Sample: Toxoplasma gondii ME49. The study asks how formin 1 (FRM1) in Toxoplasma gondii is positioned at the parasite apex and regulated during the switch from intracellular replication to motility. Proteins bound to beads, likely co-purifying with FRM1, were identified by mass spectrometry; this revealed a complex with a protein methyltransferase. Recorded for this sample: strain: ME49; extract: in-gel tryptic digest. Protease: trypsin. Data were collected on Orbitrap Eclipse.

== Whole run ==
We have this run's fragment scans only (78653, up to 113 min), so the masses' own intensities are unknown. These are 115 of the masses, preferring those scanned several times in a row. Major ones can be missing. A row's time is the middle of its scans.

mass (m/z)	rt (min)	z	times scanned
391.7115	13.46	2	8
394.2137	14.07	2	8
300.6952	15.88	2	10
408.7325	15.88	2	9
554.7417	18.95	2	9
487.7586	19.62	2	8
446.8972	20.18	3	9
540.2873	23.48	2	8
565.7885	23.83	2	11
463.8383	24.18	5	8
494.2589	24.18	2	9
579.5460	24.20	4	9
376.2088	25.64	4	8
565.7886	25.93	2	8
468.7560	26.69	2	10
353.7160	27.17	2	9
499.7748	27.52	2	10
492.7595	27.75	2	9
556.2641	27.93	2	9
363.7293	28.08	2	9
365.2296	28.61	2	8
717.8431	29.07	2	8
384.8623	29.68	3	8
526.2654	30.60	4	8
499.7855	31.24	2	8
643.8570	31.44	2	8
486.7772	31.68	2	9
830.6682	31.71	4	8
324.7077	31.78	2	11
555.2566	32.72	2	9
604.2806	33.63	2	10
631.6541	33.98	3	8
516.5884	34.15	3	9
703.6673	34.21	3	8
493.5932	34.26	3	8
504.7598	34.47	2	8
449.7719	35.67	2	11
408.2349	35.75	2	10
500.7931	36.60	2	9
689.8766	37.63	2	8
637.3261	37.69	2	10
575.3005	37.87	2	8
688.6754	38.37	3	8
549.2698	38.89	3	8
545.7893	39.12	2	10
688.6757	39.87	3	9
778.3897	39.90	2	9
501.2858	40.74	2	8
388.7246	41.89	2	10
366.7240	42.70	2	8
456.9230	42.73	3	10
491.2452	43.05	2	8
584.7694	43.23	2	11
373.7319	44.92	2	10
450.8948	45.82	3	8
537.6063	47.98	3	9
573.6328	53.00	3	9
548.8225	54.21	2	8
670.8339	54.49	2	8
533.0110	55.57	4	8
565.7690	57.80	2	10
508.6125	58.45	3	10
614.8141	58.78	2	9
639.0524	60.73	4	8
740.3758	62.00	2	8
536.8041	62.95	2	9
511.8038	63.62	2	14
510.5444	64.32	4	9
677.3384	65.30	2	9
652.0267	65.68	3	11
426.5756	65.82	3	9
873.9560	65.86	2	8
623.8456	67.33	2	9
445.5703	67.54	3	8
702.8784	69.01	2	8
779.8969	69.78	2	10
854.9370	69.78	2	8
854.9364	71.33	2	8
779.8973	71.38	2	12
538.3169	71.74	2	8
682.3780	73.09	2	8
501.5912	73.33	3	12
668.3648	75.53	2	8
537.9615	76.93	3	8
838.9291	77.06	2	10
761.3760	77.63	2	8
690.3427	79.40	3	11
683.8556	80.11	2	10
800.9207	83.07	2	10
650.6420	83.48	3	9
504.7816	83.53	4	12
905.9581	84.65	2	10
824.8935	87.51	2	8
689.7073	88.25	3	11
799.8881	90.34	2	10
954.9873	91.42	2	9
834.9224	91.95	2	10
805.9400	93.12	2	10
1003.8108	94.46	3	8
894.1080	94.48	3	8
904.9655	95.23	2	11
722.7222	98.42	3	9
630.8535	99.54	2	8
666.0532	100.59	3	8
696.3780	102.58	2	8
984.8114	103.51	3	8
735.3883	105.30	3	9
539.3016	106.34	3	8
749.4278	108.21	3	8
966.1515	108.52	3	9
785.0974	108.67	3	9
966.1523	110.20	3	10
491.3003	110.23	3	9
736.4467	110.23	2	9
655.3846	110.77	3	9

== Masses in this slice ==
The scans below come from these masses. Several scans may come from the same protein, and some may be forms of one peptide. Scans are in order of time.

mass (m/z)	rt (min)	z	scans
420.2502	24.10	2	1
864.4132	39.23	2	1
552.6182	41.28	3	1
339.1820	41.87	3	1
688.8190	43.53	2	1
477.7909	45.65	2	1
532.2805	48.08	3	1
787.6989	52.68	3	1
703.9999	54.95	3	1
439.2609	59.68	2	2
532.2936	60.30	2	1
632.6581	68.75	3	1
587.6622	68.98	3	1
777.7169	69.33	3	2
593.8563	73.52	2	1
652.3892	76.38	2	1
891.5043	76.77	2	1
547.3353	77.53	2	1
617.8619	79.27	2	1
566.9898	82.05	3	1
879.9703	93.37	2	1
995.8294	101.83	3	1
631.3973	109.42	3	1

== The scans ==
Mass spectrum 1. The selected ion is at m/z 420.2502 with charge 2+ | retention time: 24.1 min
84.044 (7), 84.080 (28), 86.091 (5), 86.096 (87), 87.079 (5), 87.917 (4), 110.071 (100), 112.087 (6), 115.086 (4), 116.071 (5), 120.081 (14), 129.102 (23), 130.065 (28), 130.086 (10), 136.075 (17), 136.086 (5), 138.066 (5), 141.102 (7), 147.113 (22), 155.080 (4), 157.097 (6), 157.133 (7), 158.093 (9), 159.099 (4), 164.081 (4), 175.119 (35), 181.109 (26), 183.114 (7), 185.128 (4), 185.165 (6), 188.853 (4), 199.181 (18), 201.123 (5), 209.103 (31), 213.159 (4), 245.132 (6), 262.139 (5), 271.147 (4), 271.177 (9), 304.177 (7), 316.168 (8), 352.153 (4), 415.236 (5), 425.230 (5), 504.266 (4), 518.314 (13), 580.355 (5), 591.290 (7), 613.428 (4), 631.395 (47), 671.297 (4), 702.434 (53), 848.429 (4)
Plausible peptides:
* HALMVIR - very strong, 99%
Protein: Non-specific serine/threonine protein kinase (TGME49_268370, S8F440)
Matched peaks:
110.071 → imm H
86.096 → imm L/I
702.434 → y(6)
631.395 → y(5)
175.119 → y(1)
209.103 → b(2)
181.109 → a(2)
518.314 → y(4)
158.093 → y(1)-NH3
271.177 → y(2)-NH3
316.168 → int ALM
157.133 → int AL-CO
304.177 → b(3)-H2O
245.132 → int LM
112.087 → imm R-NH3
185.165 → int VI-CO
415.236 → int ALMV
185.128 → int AL
213.159 → int VI

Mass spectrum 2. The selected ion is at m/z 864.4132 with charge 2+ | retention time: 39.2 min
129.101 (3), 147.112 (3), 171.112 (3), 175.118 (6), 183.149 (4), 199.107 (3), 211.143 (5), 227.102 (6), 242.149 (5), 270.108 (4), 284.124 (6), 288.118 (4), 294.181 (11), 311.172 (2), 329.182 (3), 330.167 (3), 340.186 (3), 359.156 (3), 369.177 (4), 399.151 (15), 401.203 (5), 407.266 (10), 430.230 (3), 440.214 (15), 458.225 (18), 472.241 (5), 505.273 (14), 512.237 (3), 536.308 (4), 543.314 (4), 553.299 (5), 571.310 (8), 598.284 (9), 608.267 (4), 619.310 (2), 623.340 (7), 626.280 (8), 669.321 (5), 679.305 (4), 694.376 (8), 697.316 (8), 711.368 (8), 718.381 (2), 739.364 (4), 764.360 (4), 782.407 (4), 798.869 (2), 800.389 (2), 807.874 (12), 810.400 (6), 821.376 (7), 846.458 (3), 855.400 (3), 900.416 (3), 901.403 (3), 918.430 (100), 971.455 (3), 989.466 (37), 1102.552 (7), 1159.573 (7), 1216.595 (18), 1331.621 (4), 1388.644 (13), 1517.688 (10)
Plausible peptides:
* LPEGDGGLAPGGSDASTAR - very strong, 99%
Protein: Non-specific serine/threonine protein kinase (TGME49_268370, S8F440)
Matched peaks:
918.430 → y(10)
989.466 → y(11)
1216.595 → y(14)
399.151 → int PEGD
505.273 → y(5)
1388.644 → y(16)
807.874 → y(18)^2
1517.688 → y(17)
598.284 → a(7)
711.368 → a(8)
626.280 → b(7)
1159.573 → y(13)
821.376 → y(9)
1102.552 → y(12)
227.102 → int PE
810.400 → b(9)
175.118 → y(1)
284.124 → int PEG
242.149 → int GLA
211.143 → b(2)
183.149 → a(2)
1331.621 → y(15)
782.407 → a(9)
739.364 → b(8)
764.360 → y(8)
608.267 → b(7)-H2O
512.237 → b(5)
171.112 → int GL
901.403 → y(10)-NH3
900.416 → y(10)-H2O
971.455 → y(11)-H2O
199.107 → int PE-CO
340.186 → b(3)
798.869 → y(18)-H2O^2

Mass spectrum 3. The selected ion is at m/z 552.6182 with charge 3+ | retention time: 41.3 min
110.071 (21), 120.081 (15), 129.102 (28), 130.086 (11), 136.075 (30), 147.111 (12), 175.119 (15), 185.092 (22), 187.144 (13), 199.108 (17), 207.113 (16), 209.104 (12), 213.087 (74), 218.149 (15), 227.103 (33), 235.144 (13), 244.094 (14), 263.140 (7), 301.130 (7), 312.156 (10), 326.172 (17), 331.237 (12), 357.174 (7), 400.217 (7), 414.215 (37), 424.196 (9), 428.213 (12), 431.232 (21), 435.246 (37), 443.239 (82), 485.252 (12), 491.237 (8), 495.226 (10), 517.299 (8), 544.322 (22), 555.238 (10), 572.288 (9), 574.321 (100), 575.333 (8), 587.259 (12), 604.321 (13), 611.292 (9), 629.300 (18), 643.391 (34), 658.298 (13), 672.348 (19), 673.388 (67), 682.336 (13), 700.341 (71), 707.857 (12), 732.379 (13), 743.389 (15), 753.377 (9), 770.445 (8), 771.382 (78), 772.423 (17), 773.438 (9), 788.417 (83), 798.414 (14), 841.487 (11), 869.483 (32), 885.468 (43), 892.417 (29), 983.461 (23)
Plausible peptides:
* LYHASGAAPDVGGELAK - very strong, 99%
Protein: Non-specific serine/threonine protein kinase (TGME49_268370, S8F440)
Matched peaks:
574.321 → y(6)
788.417 → y(8)
443.239 → y(9)^2
771.382 → b(8)
213.087 → int PD
700.341 → b(7)
673.388 → y(7)
885.468 → y(9)
414.215 → b(3)
136.075 → imm Y
129.102 → y(1)-H2O
983.461 → b(10)
185.092 → int PD-CO
110.071 → imm H
672.348 → a(7)
629.300 → b(6)
743.389 → a(8)
218.149 → y(2)
244.094 → int GGE
682.336 → b(7)-H2O
147.111 → y(1)
485.252 → b(4)
331.237 → y(3)
209.104 → int HA
130.086 → y(1)-NH3
312.156 → int PDV
572.288 → b(5)
753.377 → b(8)-H2O
611.292 → b(6)-H2O
517.299 → y(5)
301.130 → int YH

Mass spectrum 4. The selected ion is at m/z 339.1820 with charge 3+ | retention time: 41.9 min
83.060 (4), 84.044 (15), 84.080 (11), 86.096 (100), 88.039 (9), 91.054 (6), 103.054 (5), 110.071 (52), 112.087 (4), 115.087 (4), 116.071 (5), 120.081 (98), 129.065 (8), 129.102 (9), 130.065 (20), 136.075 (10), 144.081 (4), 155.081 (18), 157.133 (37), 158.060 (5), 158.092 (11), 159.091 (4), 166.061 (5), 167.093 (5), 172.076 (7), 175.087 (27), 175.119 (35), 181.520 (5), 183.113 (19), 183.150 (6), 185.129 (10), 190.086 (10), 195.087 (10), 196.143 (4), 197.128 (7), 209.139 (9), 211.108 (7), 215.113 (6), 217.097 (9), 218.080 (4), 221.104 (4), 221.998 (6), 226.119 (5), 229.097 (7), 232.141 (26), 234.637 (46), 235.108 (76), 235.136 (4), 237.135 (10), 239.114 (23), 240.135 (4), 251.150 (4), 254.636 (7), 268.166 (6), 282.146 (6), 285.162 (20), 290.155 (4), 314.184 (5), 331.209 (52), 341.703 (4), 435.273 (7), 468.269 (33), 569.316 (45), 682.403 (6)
Plausible peptides:
* DFALTHVGR - very strong, 99%
Protein: Non-specific serine/threonine protein kinase (TGME49_268370, S8F440)
Matched peaks:
86.096 → imm L/I
120.081 → imm F
235.108 → a(2)
110.071 → imm H
331.209 → y(3)
234.637 → y(4)^2
569.316 → y(5)
157.133 → int AL-CO
175.119 → y(1)
468.269 → y(4)
232.141 → y(2)
239.114 → int TH
285.162 → y(5)^2
158.092 → y(1)-NH3
237.135 → int HV
185.129 → int AL
209.139 → int HV-CO
88.039 → a(1)
682.403 → y(6)
215.113 → y(2)-NH3
314.184 → y(3)-NH3
221.104 → int TH-H2O
341.703 → y(6)^2
112.087 → imm R-NH3

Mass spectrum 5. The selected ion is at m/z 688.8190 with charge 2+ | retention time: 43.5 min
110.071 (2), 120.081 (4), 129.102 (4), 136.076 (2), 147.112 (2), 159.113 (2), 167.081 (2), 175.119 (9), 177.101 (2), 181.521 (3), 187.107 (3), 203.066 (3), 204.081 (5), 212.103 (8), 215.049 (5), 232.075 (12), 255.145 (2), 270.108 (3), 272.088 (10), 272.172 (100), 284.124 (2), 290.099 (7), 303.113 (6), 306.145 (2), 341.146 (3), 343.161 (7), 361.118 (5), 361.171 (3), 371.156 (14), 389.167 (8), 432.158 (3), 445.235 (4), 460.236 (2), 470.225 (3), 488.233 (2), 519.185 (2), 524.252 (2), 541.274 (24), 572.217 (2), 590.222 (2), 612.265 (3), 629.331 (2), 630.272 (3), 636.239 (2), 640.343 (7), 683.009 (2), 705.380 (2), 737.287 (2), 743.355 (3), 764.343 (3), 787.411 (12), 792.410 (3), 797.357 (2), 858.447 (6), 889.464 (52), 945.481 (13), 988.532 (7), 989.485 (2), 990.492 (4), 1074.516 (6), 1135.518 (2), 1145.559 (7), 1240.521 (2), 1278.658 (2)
Plausible peptides:
* AC[+57.0215]AESAFVPGDPR - very strong, 99%
Protein: Non-specific serine/threonine protein kinase (TGME49_268370, S8F440)
Matched peaks:
272.172 → y(2)
541.274 → y(5)
945.481 → y(9)
787.411 → y(7)
232.075 → b(2)
175.119 → y(1)
640.343 → y(6)
1145.559 → y(11)
858.447 → y(8)
303.113 → b(3)
1074.516 → y(10)
204.081 → a(2)
361.118 → int C[+57.0215]AE
120.081 → imm F
432.158 → b(4)
270.108 → int PGD
255.145 → y(2)-NH3
572.217 → b(6)-H2O
524.252 → y(5)-NH3
737.287 → b(7)
519.185 → b(5)
306.145 → int SAF
590.222 → b(6)

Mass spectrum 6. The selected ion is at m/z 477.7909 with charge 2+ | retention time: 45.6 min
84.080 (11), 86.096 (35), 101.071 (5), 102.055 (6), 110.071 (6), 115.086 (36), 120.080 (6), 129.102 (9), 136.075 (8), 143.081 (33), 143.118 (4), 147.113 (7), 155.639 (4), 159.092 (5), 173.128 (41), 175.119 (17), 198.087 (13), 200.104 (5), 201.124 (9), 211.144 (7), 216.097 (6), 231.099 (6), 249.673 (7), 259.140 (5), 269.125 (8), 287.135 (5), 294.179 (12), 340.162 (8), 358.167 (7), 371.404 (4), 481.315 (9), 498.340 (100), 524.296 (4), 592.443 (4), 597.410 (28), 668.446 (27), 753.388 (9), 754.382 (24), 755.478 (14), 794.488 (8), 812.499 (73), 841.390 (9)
Plausible peptides:
* AAGSAVPLLR - very strong, 99%
Protein: Non-specific serine/threonine protein kinase (TGME49_268370, S8F440)
Matched peaks:
498.340 → y(4)
812.499 → y(8)
115.086 → a(2)
86.096 → imm L/I
143.081 → b(2)
597.410 → y(5)
668.446 → y(6)
175.119 → y(1)
755.478 → y(7)
198.087 → int AGS-H2O
481.315 → y(4)-NH3
269.125 → b(4)-H2O
340.162 → b(5)-H2O
794.488 → y(8)-H2O
211.144 → int PL
216.097 → int AGS
287.135 → b(4)
200.104 → b(3)
259.140 → a(4)

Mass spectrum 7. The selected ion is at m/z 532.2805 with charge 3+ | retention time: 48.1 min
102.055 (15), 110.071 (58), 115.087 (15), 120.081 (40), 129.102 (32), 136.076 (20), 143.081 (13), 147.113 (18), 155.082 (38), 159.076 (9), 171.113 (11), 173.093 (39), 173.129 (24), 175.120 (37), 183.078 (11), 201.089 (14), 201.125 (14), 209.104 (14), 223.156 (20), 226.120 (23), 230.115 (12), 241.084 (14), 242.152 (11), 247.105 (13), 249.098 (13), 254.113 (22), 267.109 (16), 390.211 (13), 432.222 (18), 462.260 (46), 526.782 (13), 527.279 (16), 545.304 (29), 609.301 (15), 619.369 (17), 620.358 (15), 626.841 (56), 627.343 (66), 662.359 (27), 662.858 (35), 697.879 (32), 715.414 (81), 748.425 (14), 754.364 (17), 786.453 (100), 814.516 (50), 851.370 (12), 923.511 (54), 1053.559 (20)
Plausible peptides:
* EAAASLEHAGLLQER - very strong, 99%
Protein: Non-specific serine/threonine protein kinase (TGME49_268370, S8F440)
Matched peaks:
786.453 → y(7)
715.414 → y(6)
627.343 → y(11)^2 M+1
110.071 → imm H
626.841 → y(11)^2
923.511 → y(8)
462.260 → y(8)^2
173.093 → a(2)
175.120 → y(1)
662.858 → y(12)^2 M+1
697.879 → y(13)^2
545.304 → y(4)
662.359 → y(12)^2
173.129 → int SL-CO
254.113 → b(3)-H2O
432.222 → y(3)
527.279 → y(9)^2 M+1
267.109 → int EH
115.087 → int AA-CO
102.055 → a(1)
201.125 → int SL
209.104 → int HA
201.089 → b(2)
526.782 → y(9)^2
143.081 → int AA
249.098 → int EH-H2O
230.115 → int AAS
171.113 → int GL
242.152 → int LQ
183.078 → b(2)-H2O
159.076 → int AS

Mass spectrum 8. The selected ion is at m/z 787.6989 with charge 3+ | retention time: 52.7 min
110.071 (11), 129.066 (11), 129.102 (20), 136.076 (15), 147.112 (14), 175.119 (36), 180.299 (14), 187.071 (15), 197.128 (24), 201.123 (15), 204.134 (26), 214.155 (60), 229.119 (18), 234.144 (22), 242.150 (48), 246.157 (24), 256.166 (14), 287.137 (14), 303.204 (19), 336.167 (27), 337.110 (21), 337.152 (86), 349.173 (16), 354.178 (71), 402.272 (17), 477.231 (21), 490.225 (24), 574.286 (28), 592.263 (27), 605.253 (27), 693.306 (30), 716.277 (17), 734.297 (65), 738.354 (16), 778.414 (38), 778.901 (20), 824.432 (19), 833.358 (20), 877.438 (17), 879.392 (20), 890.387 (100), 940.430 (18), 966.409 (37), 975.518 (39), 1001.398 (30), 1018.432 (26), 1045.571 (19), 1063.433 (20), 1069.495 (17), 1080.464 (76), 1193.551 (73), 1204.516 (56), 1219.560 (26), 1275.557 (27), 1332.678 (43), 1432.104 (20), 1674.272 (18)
Plausible peptides:
* LDLQAGTTGTQAGEQGVEDDEAR - very strong, 99%
Protein: Non-specific serine/threonine protein kinase (TGME49_268370, S8F440)
Matched peaks:
890.387 → y(8)
734.297 → y(6)
1204.516 → y(11)
175.119 → y(1)
693.306 → y(13)-H2O^2
1275.557 → y(12)
605.253 → y(5)
1018.432 → y(9)
246.157 → y(2)
490.225 → y(4)
833.358 → y(7)
229.119 → b(2)
716.277 → y(6)-H2O
201.123 → a(2)
287.137 → int GTQ

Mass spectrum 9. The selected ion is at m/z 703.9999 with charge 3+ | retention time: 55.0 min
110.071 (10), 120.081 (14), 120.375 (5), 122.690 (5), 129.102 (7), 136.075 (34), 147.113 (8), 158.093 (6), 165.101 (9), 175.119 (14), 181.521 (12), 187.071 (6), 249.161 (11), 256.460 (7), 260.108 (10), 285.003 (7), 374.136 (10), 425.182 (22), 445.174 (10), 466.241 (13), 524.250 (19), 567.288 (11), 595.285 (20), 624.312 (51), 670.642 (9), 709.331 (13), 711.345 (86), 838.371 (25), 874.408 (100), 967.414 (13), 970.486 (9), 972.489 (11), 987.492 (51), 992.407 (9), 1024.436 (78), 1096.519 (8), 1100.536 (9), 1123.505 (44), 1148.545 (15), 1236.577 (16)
Plausible peptides:
* DTAHVAGGEEGVLYSGTGYAR - very strong, 99%
Protein: Non-specific serine/threonine protein kinase (TGME49_268370, S8F440)
Matched peaks:
874.408 → y(8)
711.345 → y(7)
1024.436 → b(11)
624.312 → y(6)
987.492 → y(9)
1123.505 → b(12)
136.075 → imm Y
838.371 → b(9)
425.182 → b(4)
595.285 → b(6)
524.250 → b(5)
175.119 → y(1)
967.414 → b(10)
466.241 → y(4)
709.331 → b(8)
567.288 → y(5)
110.071 → imm H
158.093 → y(1)-NH3
187.071 → int GE

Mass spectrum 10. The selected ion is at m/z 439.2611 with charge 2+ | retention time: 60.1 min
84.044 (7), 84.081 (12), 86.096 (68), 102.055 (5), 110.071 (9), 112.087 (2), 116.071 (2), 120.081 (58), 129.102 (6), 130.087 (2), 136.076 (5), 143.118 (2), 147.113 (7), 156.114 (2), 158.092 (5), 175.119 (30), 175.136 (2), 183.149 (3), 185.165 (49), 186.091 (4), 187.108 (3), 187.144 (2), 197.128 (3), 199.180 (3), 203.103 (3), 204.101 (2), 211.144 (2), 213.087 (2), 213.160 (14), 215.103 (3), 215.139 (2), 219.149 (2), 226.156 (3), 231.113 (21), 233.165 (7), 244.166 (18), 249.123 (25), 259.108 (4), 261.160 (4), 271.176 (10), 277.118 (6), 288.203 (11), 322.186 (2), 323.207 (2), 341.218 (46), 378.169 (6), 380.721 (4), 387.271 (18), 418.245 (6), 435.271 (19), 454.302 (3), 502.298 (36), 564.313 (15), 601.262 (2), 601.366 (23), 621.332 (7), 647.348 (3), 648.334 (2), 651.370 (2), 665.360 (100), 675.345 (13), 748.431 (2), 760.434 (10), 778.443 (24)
Plausible peptides:
* VLTEFLR - very strong, 99%
Protein: Non-specific serine/threonine protein kinase (TGME49_268370, S8F440)
Matched peaks:
665.360 → y(5)
86.096 → imm L/I
120.081 → imm F
185.165 → a(2)
175.119 → y(1)
249.123 → int EF-CO
778.443 → y(6)
435.271 → y(3)
564.313 → y(4)
213.160 → b(2)
288.203 → y(2)
271.176 → y(2)-NH3
760.434 → y(6)-H2O
84.044 → imm E-H2O
233.165 → int FL-CO
277.118 → int EF
418.245 → y(3)-NH3
378.169 → int TEF
158.092 → y(1)-NH3
102.055 → imm E
261.160 → int FL
259.108 → int EF-H2O
380.721 → y(6)-H2O^2
197.128 → int LT-H2O
647.348 → y(5)-H2O
648.334 → y(5)-NH3
112.087 → imm R-NH3
215.139 → int LT
187.144 → int LT-CO

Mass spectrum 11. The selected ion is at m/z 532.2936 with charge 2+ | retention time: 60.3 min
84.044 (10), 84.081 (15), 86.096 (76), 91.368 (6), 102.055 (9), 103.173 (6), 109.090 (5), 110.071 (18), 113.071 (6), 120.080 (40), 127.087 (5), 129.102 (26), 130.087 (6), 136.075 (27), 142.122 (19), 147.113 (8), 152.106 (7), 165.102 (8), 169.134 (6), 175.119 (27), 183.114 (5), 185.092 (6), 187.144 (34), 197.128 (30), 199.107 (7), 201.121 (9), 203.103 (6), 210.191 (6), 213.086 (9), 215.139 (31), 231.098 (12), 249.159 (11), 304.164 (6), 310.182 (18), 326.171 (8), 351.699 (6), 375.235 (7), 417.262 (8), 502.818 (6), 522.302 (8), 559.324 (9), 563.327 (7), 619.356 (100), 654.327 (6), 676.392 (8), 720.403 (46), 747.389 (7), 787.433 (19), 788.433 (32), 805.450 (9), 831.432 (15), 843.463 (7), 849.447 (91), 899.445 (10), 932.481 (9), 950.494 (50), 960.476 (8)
Plausible peptides:
* LTETPFSLR - very strong, 99%
Protein: Non-specific serine/threonine protein kinase (TGME49_268370, S8F440)
Matched peaks:
619.356 → y(5)
849.447 → y(7)
86.096 → imm L/I
950.494 → y(8)
720.403 → y(6)
120.080 → imm F
187.144 → a(2)
215.139 → b(2)
197.128 → b(2)-H2O
175.119 → y(1)
310.182 → y(5)^2
831.432 → y(7)-H2O
231.098 → int TE
84.044 → imm E-H2O
102.055 → imm E
201.121 → int SL
932.481 → y(8)-H2O
213.086 → int TE-H2O
326.171 → b(3)-H2O
522.302 → y(4)
199.107 → int TP
375.235 → y(3)
351.699 → y(6)-H2O^2
203.103 → int TE-CO
183.114 → int SL-H2O

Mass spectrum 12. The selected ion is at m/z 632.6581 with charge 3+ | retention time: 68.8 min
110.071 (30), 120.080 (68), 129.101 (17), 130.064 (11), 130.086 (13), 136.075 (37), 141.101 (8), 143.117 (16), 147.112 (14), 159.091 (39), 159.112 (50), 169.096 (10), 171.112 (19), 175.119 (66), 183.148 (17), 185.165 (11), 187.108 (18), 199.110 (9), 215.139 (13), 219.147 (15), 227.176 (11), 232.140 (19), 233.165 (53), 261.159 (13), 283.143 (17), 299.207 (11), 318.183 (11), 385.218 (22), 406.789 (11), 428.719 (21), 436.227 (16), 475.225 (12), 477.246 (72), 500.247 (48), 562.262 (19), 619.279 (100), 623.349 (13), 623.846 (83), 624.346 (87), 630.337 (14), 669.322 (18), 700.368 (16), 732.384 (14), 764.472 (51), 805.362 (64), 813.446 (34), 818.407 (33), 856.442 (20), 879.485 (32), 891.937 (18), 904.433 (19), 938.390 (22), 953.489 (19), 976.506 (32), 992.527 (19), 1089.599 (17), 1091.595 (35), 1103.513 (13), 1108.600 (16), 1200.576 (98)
Plausible peptides:
* LFGLQHPAQVWGSGGEGR - very strong, 99%
Protein: Non-specific serine/threonine protein kinase (TGME49_268370, S8F440)
Matched peaks:
619.279 → y(7)
1200.576 → y(12)
120.080 → imm F
175.119 → y(1)
805.362 → y(8)
233.165 → a(2)
159.091 → imm W
1091.595 → b(10)
818.407 → y(16)^2
110.071 → imm H
992.527 → b(9)
232.140 → y(2)
904.433 → y(9)
562.262 → y(6)
171.112 → int GL
891.937 → y(17)^2
669.322 → y(13)^2
143.117 → int GL-CO
436.227 → int GLQH
630.337 → b(11)-H2O^2
261.159 → b(2)
1103.513 → y(11)
475.225 → y(5)
318.183 → b(3)
169.096 → int PA
141.101 → int PA-CO

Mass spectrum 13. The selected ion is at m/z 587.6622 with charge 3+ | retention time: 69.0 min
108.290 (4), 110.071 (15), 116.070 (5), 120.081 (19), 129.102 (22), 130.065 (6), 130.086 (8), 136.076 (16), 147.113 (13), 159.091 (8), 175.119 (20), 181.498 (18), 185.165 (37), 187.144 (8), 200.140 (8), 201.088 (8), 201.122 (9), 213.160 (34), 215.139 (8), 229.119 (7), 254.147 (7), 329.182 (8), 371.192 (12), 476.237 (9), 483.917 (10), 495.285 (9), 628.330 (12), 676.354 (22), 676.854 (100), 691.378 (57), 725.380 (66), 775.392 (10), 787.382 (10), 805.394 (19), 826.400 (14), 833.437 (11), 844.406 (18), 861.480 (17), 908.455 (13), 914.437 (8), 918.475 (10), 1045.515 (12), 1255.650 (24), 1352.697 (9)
Plausible peptides:
* VLVPPPLHESSPLGYR - strong, 90%
Protein: Non-specific serine/threonine protein kinase (TGME49_268370, S8F440)
Matched peaks:
676.854 → y(12)^2
725.380 → y(13)^2
185.165 → a(2)
213.160 → b(2)
1255.650 → y(11)
175.119 → y(1)
136.076 → imm Y
110.071 → imm H
908.455 → y(8)
1045.515 → y(9)
628.330 → y(11)^2
1352.697 → y(12)

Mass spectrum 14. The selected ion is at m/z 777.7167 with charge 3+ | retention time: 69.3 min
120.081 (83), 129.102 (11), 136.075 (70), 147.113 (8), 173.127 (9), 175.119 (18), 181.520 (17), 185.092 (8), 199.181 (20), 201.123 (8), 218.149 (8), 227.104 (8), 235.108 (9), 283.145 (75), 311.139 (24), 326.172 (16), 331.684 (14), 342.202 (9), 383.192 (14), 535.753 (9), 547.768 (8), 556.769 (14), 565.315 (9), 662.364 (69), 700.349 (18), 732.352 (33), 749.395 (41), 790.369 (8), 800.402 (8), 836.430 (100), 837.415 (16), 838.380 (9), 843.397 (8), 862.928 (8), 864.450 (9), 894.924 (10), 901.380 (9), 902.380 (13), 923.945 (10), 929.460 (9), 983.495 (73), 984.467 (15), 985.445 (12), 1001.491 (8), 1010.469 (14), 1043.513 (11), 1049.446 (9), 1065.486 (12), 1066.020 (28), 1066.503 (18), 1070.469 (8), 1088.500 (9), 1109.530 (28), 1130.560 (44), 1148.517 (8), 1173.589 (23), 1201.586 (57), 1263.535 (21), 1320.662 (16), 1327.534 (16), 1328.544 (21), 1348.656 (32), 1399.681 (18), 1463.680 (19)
Plausible peptides:
* ISSANRPETSSAFFSSPSFVGR - very strong, 99%
Protein: Non-specific serine/threonine protein kinase (TGME49_268370, S8F440)
Matched peaks:
836.430 → y(8)
120.081 → imm F
983.495 → y(9)
662.364 → y(6)
1201.586 → b(12)
1130.560 → b(11)
749.395 → y(7)
1348.656 → b(13)
1066.020 → y(20)^2
1109.530 → y(21)^2
1173.589 → a(12)
175.119 → y(1)
1320.662 → a(13)
837.415 → b(8)-H2O
331.684 → y(6)^2
556.769 → b(11)-H2O^2
1043.513 → b(10)
235.108 → int FS
565.315 → y(5)
173.127 → a(2)
843.397 → y(16)-NH3^2
185.092 → int SP
227.104 → int PE
201.123 → b(2)

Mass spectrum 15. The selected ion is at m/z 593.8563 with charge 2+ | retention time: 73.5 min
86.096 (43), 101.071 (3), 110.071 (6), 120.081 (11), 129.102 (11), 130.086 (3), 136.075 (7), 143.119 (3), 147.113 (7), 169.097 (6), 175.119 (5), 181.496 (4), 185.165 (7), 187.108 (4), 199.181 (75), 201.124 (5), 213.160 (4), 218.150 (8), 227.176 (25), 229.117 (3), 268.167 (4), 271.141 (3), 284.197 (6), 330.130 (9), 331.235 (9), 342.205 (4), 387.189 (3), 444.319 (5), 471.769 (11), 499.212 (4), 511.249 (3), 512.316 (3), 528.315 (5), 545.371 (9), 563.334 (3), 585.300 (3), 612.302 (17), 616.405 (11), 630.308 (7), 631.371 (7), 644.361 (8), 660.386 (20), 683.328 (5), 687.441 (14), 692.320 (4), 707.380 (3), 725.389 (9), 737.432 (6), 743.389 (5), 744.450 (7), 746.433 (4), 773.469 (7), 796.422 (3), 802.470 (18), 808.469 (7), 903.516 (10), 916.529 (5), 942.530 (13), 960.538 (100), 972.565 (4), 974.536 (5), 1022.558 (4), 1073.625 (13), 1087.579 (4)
Plausible peptides:
* LLGTDAATLLAK - very strong, 99%
Protein: Non-specific serine/threonine protein kinase (TGME49_268370, S8F440)
Matched peaks:
960.538 → y(10)
199.181 → a(2)
86.096 → imm L/I
227.176 → b(2)
802.470 → y(8)
687.441 → y(7)
1073.625 → y(11)
942.530 → y(10)-H2O
616.405 → y(6)
471.769 → y(10)-H2O^2
129.102 → y(1)-H2O
903.516 → y(9)
725.389 → b(8)-H2O
331.235 → y(3)
545.371 → y(5)
218.150 → y(2)
147.113 → y(1)
284.197 → b(3)
444.319 → y(4)
528.315 → y(11)-H2O^2
201.124 → y(2)-NH3
743.389 → b(8)
387.189 → int LGTD
130.086 → y(1)-NH3

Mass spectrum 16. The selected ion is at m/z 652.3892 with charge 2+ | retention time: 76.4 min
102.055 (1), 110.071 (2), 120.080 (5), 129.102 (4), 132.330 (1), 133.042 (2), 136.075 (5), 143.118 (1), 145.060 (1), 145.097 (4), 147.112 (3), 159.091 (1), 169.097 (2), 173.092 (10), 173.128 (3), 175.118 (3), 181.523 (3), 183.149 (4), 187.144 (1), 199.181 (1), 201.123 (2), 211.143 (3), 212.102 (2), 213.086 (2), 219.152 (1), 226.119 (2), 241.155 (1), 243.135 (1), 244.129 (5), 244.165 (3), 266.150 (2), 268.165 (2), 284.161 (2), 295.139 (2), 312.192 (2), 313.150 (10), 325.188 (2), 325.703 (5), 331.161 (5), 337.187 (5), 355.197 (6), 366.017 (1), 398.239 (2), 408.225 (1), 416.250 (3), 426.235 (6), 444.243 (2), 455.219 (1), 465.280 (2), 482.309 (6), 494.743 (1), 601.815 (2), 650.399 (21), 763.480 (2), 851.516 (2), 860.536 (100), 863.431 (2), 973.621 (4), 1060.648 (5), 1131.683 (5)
Plausible peptides:
* TAASLPLPAPPIR - very strong, 99%
Protein: Non-specific serine/threonine protein kinase (TGME49_268370, S8F440)
Matched peaks:
860.536 → y(8)
650.399 → y(6)
173.092 → b(2)
313.150 → b(4)-H2O
426.235 → b(5)-H2O
482.309 → y(4)
331.161 → b(4)
325.703 → y(6)^2
1060.648 → y(10)
1131.683 → y(11)
244.129 → b(3)
973.621 → y(9)
145.097 → a(2)
183.149 → int LP-CO
175.118 → y(1)
211.143 → int LP
173.128 → int SL-CO
416.250 → a(5)
266.150 → int PAP
201.123 → int SL
465.280 → y(4)-NH3
763.480 → y(7)
226.119 → b(3)-H2O
444.243 → b(5)
169.097 → int PA

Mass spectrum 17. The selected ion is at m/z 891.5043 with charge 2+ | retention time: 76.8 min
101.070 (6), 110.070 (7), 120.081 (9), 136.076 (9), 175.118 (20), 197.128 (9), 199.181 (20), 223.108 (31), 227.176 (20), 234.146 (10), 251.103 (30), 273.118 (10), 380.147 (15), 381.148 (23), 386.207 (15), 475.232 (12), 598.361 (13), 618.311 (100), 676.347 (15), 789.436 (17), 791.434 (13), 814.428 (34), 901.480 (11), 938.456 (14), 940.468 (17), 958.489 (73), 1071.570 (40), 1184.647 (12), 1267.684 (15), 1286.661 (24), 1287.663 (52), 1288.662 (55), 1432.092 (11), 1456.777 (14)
Plausible peptides:
* LLVSGQLIGSPVPAESSK - very strong, 99%
Protein: Non-specific serine/threonine protein kinase (TGME49_268370, S8F440)
Matched peaks:
618.311 → y(6)
958.489 → y(10)
1071.570 → y(11)
814.428 → y(8)
227.176 → b(2)
199.181 → a(2)
940.468 → y(10)-H2O
386.207 → int SGQL
1456.777 → y(15)
598.361 → b(6)
1184.647 → y(12)
901.480 → y(9)
234.146 → y(2)
273.118 → int SGQ
197.128 → int PV
101.070 → imm Q

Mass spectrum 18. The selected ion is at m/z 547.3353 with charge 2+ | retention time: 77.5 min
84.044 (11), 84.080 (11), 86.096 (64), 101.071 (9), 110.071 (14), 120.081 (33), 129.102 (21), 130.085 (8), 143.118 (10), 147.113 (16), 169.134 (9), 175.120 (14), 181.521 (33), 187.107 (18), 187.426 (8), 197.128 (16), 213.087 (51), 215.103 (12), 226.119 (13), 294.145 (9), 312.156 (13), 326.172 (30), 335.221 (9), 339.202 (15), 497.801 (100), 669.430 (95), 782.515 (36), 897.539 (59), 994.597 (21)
Plausible peptides:
* VPDLPQLLAK - very strong, 99%
Protein: Non-specific serine/threonine protein kinase (TGME49_268370, S8F440)
Matched peaks:
497.801 → y(9)^2
669.430 → y(6)
86.096 → imm L/I
897.539 → y(8)
213.087 → int PD
782.515 → y(7)
326.172 → int PDL
129.102 → y(1)-H2O
994.597 → y(9)
147.113 → y(1)
197.128 → b(2)
339.202 → int LPQ
312.156 → b(3)
226.119 → int PQ
84.080 → imm K-NH3
84.044 → imm Q-NH3
101.071 → imm Q
335.221 → y(6)^2
294.145 → b(3)-H2O
169.134 → a(2)
130.085 → y(1)-NH3

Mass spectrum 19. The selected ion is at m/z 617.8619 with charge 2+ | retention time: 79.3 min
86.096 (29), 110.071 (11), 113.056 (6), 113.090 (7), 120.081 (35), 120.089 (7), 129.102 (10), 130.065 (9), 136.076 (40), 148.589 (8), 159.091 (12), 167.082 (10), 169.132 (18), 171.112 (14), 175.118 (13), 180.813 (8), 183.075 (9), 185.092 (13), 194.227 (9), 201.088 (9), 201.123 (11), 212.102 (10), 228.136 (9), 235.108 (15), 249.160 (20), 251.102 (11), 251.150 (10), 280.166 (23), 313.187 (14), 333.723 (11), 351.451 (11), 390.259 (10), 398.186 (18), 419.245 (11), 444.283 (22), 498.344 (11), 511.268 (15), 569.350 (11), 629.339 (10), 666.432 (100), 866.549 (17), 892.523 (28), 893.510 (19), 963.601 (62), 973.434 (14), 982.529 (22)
Plausible peptides:
* EAAPSLPALIPR - very strong, 99%
Protein: Non-specific serine/threonine protein kinase (TGME49_268370, S8F440)
Matched peaks:
666.432 → y(6)
963.601 → y(9)
86.096 → imm L/I
866.549 → y(8)
175.118 → y(1)
498.344 → y(4)
333.723 → y(6)^2
390.259 → y(7)^2
183.075 → b(2)-H2O
201.088 → b(2)

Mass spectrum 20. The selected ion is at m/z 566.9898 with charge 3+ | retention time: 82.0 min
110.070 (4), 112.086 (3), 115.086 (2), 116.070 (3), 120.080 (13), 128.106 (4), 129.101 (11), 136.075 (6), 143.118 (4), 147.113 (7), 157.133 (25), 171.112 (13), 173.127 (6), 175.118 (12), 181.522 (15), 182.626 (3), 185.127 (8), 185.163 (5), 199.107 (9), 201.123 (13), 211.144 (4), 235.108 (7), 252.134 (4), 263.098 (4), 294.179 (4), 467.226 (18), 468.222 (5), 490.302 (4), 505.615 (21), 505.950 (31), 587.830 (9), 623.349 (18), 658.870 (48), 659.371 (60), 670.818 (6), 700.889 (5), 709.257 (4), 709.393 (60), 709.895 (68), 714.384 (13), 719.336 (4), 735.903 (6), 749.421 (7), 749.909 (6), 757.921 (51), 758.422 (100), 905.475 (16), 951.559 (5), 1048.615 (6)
Plausible peptides:
* ALPTAALRPLLDYER - very strong, 99%
Protein: Non-specific serine/threonine protein kinase (TGME49_268370, S8F440)
Matched peaks:
709.895 → y(12)^2 M+1
659.371 → y(11)^2 M+1
709.393 → y(12)^2
757.921 → y(13)^2
658.870 → y(11)^2
505.950 → y(13)^3 M+1
157.133 → a(2)
505.615 → y(13)^3
467.226 → y(3)
623.349 → y(10)^2
905.475 → y(7)
175.118 → y(1)
587.830 → y(9)^2
185.127 → b(2)
136.075 → imm Y
700.889 → y(12)-NH3^2
112.086 → imm R-NH3

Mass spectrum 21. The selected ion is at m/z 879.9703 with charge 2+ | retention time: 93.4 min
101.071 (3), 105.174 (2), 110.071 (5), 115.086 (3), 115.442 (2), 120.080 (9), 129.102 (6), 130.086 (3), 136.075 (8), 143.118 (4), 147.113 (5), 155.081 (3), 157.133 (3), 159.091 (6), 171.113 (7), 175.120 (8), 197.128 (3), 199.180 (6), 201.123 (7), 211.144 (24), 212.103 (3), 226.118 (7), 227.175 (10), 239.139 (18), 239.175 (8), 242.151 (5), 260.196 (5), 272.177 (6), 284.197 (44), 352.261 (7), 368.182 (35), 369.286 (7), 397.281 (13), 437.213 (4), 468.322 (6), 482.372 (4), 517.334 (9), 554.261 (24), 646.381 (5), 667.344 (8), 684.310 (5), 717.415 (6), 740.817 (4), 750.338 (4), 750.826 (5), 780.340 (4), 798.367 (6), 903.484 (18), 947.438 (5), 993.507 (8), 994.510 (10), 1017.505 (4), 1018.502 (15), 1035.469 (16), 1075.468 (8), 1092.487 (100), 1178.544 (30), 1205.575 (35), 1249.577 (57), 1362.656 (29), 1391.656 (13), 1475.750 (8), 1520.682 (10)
Plausible peptides:
* GLLLLAC[+57.0215]DGEAEGSLLK - very strong, 99%
Protein: Non-specific serine/threonine protein kinase (TGME49_268370, S8F440)
Matched peaks:
1249.577 → y(12)
284.197 → b(3)
1178.544 → y(11)
1362.656 → y(13)
903.484 → y(9)
1018.502 → y(10)
397.281 → b(4)
517.334 → y(5)
1475.750 → y(14)
369.286 → a(4)
171.113 → b(2)
129.102 → y(1)-H2O
717.415 → y(7)
646.381 → y(6)
147.113 → y(1)
260.196 → y(2)
143.118 → a(2)
130.086 → y(1)-NH3

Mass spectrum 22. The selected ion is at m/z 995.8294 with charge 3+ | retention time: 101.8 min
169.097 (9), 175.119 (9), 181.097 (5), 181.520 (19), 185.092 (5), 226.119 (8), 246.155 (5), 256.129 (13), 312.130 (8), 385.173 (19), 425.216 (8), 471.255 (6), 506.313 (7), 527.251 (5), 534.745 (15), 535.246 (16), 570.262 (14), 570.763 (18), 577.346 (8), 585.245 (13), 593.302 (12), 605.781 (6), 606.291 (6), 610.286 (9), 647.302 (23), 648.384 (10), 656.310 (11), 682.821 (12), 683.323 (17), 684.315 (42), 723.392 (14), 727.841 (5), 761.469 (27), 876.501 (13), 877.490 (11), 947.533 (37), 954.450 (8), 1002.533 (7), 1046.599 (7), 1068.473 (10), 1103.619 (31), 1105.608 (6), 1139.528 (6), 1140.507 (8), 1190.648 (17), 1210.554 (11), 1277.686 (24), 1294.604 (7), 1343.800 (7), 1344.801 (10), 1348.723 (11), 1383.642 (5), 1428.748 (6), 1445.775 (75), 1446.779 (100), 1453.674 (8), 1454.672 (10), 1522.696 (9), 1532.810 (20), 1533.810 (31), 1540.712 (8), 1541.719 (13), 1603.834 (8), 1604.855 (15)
Plausible peptides:
* SSHLC[+57.0215]VPTADAATAASPASSGVADLAAFLAR - very strong, 99%
Protein: Non-specific serine/threonine protein kinase (TGME49_268370, S8F440)
Matched peaks:
1446.779 → y(15) M+1
1445.775 → y(15)
684.315 → b(6)
947.533 → y(9)
1533.810 → y(16) M+1
1103.619 → y(11)
761.469 → y(7)
1277.686 → y(13)
647.302 → b(13)-H2O^2
1532.810 → y(16)
385.173 → int PTAD
570.763 → b(11)^2 M+1
1190.648 → y(12)
683.323 → b(14)-H2O^2 M+1
535.246 → b(10)^2 M+1
534.745 → b(10)^2
570.262 → b(11)^2
723.392 → y(15)^2
1541.719 → b(16) M+1
876.501 → y(8)
585.245 → b(5)
256.129 → int ASP
682.821 → b(14)-H2O^2
1210.554 → b(12)
656.310 → b(13)^2
1348.723 → y(14)
1454.672 → b(15) M+1
1068.473 → b(10)
648.384 → y(6)
175.119 → y(1)
169.097 → int PA
1522.696 → b(16)-H2O
1540.712 → b(16)
1453.674 → b(15)
312.130 → b(3)
1603.834 → y(17)
425.216 → b(4)
577.346 → y(5)
1046.599 → y(10)
506.313 → y(4)
605.781 → b(12)^2
1428.748 → y(15)-NH3
246.155 → y(2)
185.092 → int SP

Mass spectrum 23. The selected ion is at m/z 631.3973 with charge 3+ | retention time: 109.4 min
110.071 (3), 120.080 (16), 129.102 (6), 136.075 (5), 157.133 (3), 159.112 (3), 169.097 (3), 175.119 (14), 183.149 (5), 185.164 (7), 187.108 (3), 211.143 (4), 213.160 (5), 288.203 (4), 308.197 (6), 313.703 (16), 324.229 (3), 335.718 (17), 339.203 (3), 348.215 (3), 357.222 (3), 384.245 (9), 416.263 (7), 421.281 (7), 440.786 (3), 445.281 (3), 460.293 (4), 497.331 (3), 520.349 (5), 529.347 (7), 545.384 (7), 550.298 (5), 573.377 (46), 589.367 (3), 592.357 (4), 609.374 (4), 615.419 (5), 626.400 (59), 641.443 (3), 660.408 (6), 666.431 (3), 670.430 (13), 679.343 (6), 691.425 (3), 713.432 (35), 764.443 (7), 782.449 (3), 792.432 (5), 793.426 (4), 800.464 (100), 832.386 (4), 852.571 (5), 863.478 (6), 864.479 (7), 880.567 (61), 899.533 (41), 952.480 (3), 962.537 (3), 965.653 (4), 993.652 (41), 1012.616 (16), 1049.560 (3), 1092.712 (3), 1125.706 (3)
Plausible peptides:
* KFALLPPLLVSSPLQLR - very strong, 99%
Protein: Non-specific serine/threonine protein kinase (TGME49_268370, S8F440)
Matched peaks:
800.464 → y(7)
880.567 → b(8)
626.400 → y(5)
573.377 → b(5)
993.652 → b(9)
899.533 → y(8)
713.432 → y(6)
335.718 → b(6)^2
313.703 → y(5)^2
120.080 → imm F
1012.616 → y(9)
175.119 → y(1)
670.430 → b(6)
384.245 → b(7)^2
421.281 → int LLPP
529.347 → y(4)
185.164 → int LV-CO
545.384 → a(5)
416.263 → y(3)
308.197 → int LPP
660.408 → y(12)^2
852.571 → a(8)
183.149 → int LP-CO
520.349 → int PPLLV
213.160 → int LV
211.143 → int LP
288.203 → y(2)
965.653 → a(9)
609.374 → y(5)-NH3
460.293 → b(4)
1125.706 → y(10)
339.203 → int PLQ
348.215 → y(6)-H2O^2
782.449 → y(7)-H2O
324.229 → int LLP
169.097 → int VS-H2O
187.108 → int VS
1092.712 → b(10)
159.112 → int VS-CO
357.222 → y(6)^2
440.786 → b(8)^2
445.281 → int FALL
497.331 → b(9)^2

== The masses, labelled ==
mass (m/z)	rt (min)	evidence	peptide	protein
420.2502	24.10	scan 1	HALMVIR	Non-specific serine/threonine protein kinase (S8F440)
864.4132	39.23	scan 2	LPEGDGGLAPGGSDASTAR	Non-specific serine/threonine protein kinase (S8F440)
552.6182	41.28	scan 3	LYHASGAAPDVGGELAK	Non-specific serine/threonine protein kinase (S8F440)
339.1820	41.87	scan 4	DFALTHVGR	Non-specific serine/threonine protein kinase (S8F440)
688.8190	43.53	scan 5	AC[+57.0215]AESAFVPGDPR	Non-specific serine/threonine protein kinase (S8F440)
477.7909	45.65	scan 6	AAGSAVPLLR	Non-specific serine/threonine protein kinase (S8F440)
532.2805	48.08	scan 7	EAAASLEHAGLLQER	Non-specific serine/threonine protein kinase (S8F440)
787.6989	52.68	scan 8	LDLQAGTTGTQAGEQGVEDDEAR	Non-specific serine/threonine protein kinase (S8F440)
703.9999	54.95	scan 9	DTAHVAGGEEGVLYSGTGYAR	Non-specific serine/threonine protein kinase (S8F440)
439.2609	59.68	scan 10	VLTEFLR	Non-specific serine/threonine protein kinase (S8F440)
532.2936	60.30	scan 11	LTETPFSLR	Non-specific serine/threonine protein kinase (S8F440)
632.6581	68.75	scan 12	LFGLQHPAQVWGSGGEGR	Non-specific serine/threonine protein kinase (S8F440)
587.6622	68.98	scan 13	VLVPPPLHESSPLGYR	Non-specific serine/threonine protein kinase (S8F440)
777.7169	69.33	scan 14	ISSANRPETSSAFFSSPSFVGR	Non-specific serine/threonine protein kinase (S8F440)
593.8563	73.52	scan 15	LLGTDAATLLAK	Non-specific serine/threonine protein kinase (S8F440)
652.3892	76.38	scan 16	TAASLPLPAPPIR	Non-specific serine/threonine protein kinase (S8F440)
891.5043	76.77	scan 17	LLVSGQLIGSPVPAESSK	Non-specific serine/threonine protein kinase (S8F440)
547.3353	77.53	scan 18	VPDLPQLLAK	Non-specific serine/threonine protein kinase (S8F440)
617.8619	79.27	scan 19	EAAPSLPALIPR	Non-specific serine/threonine protein kinase (S8F440)
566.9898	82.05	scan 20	ALPTAALRPLLDYER	Non-specific serine/threonine protein kinase (S8F440)
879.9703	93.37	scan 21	GLLLLAC[+57.0215]DGEAEGSLLK	Non-specific serine/threonine protein kinase (S8F440)
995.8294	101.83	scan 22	SSHLC[+57.0215]VPTADAATAASPASSGVADLAAFLAR	Non-specific serine/threonine protein kinase (S8F440)
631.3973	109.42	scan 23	KFALLPPLLVSSPLQLR	Non-specific serine/threonine protein kinase (S8F440)

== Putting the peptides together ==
- Scans 1, 2, 3, 4, 5, 6, 7, 8, 9, 10, 11, 12, 13, 14, 15, 16, 17, 18, 19, 20, 21, 22 and 23: 23 peptides of Non-specific serine/threonine protein kinase (TGME49_268370, S8F440). These scans cover residues 290-296, 548-569, 756-798, 912-930, 1312-1329, 1434-1443, 1596-1604, 1651-1685, 1913-1935, 1985-2006, 2155-2175, 2268-2277, 2389-2405, 2546-2552, 3011-3025, 3095-3111, 3478-3493, 3598-3609, 4124-4136 and 4189-4203 of its 8430 residues.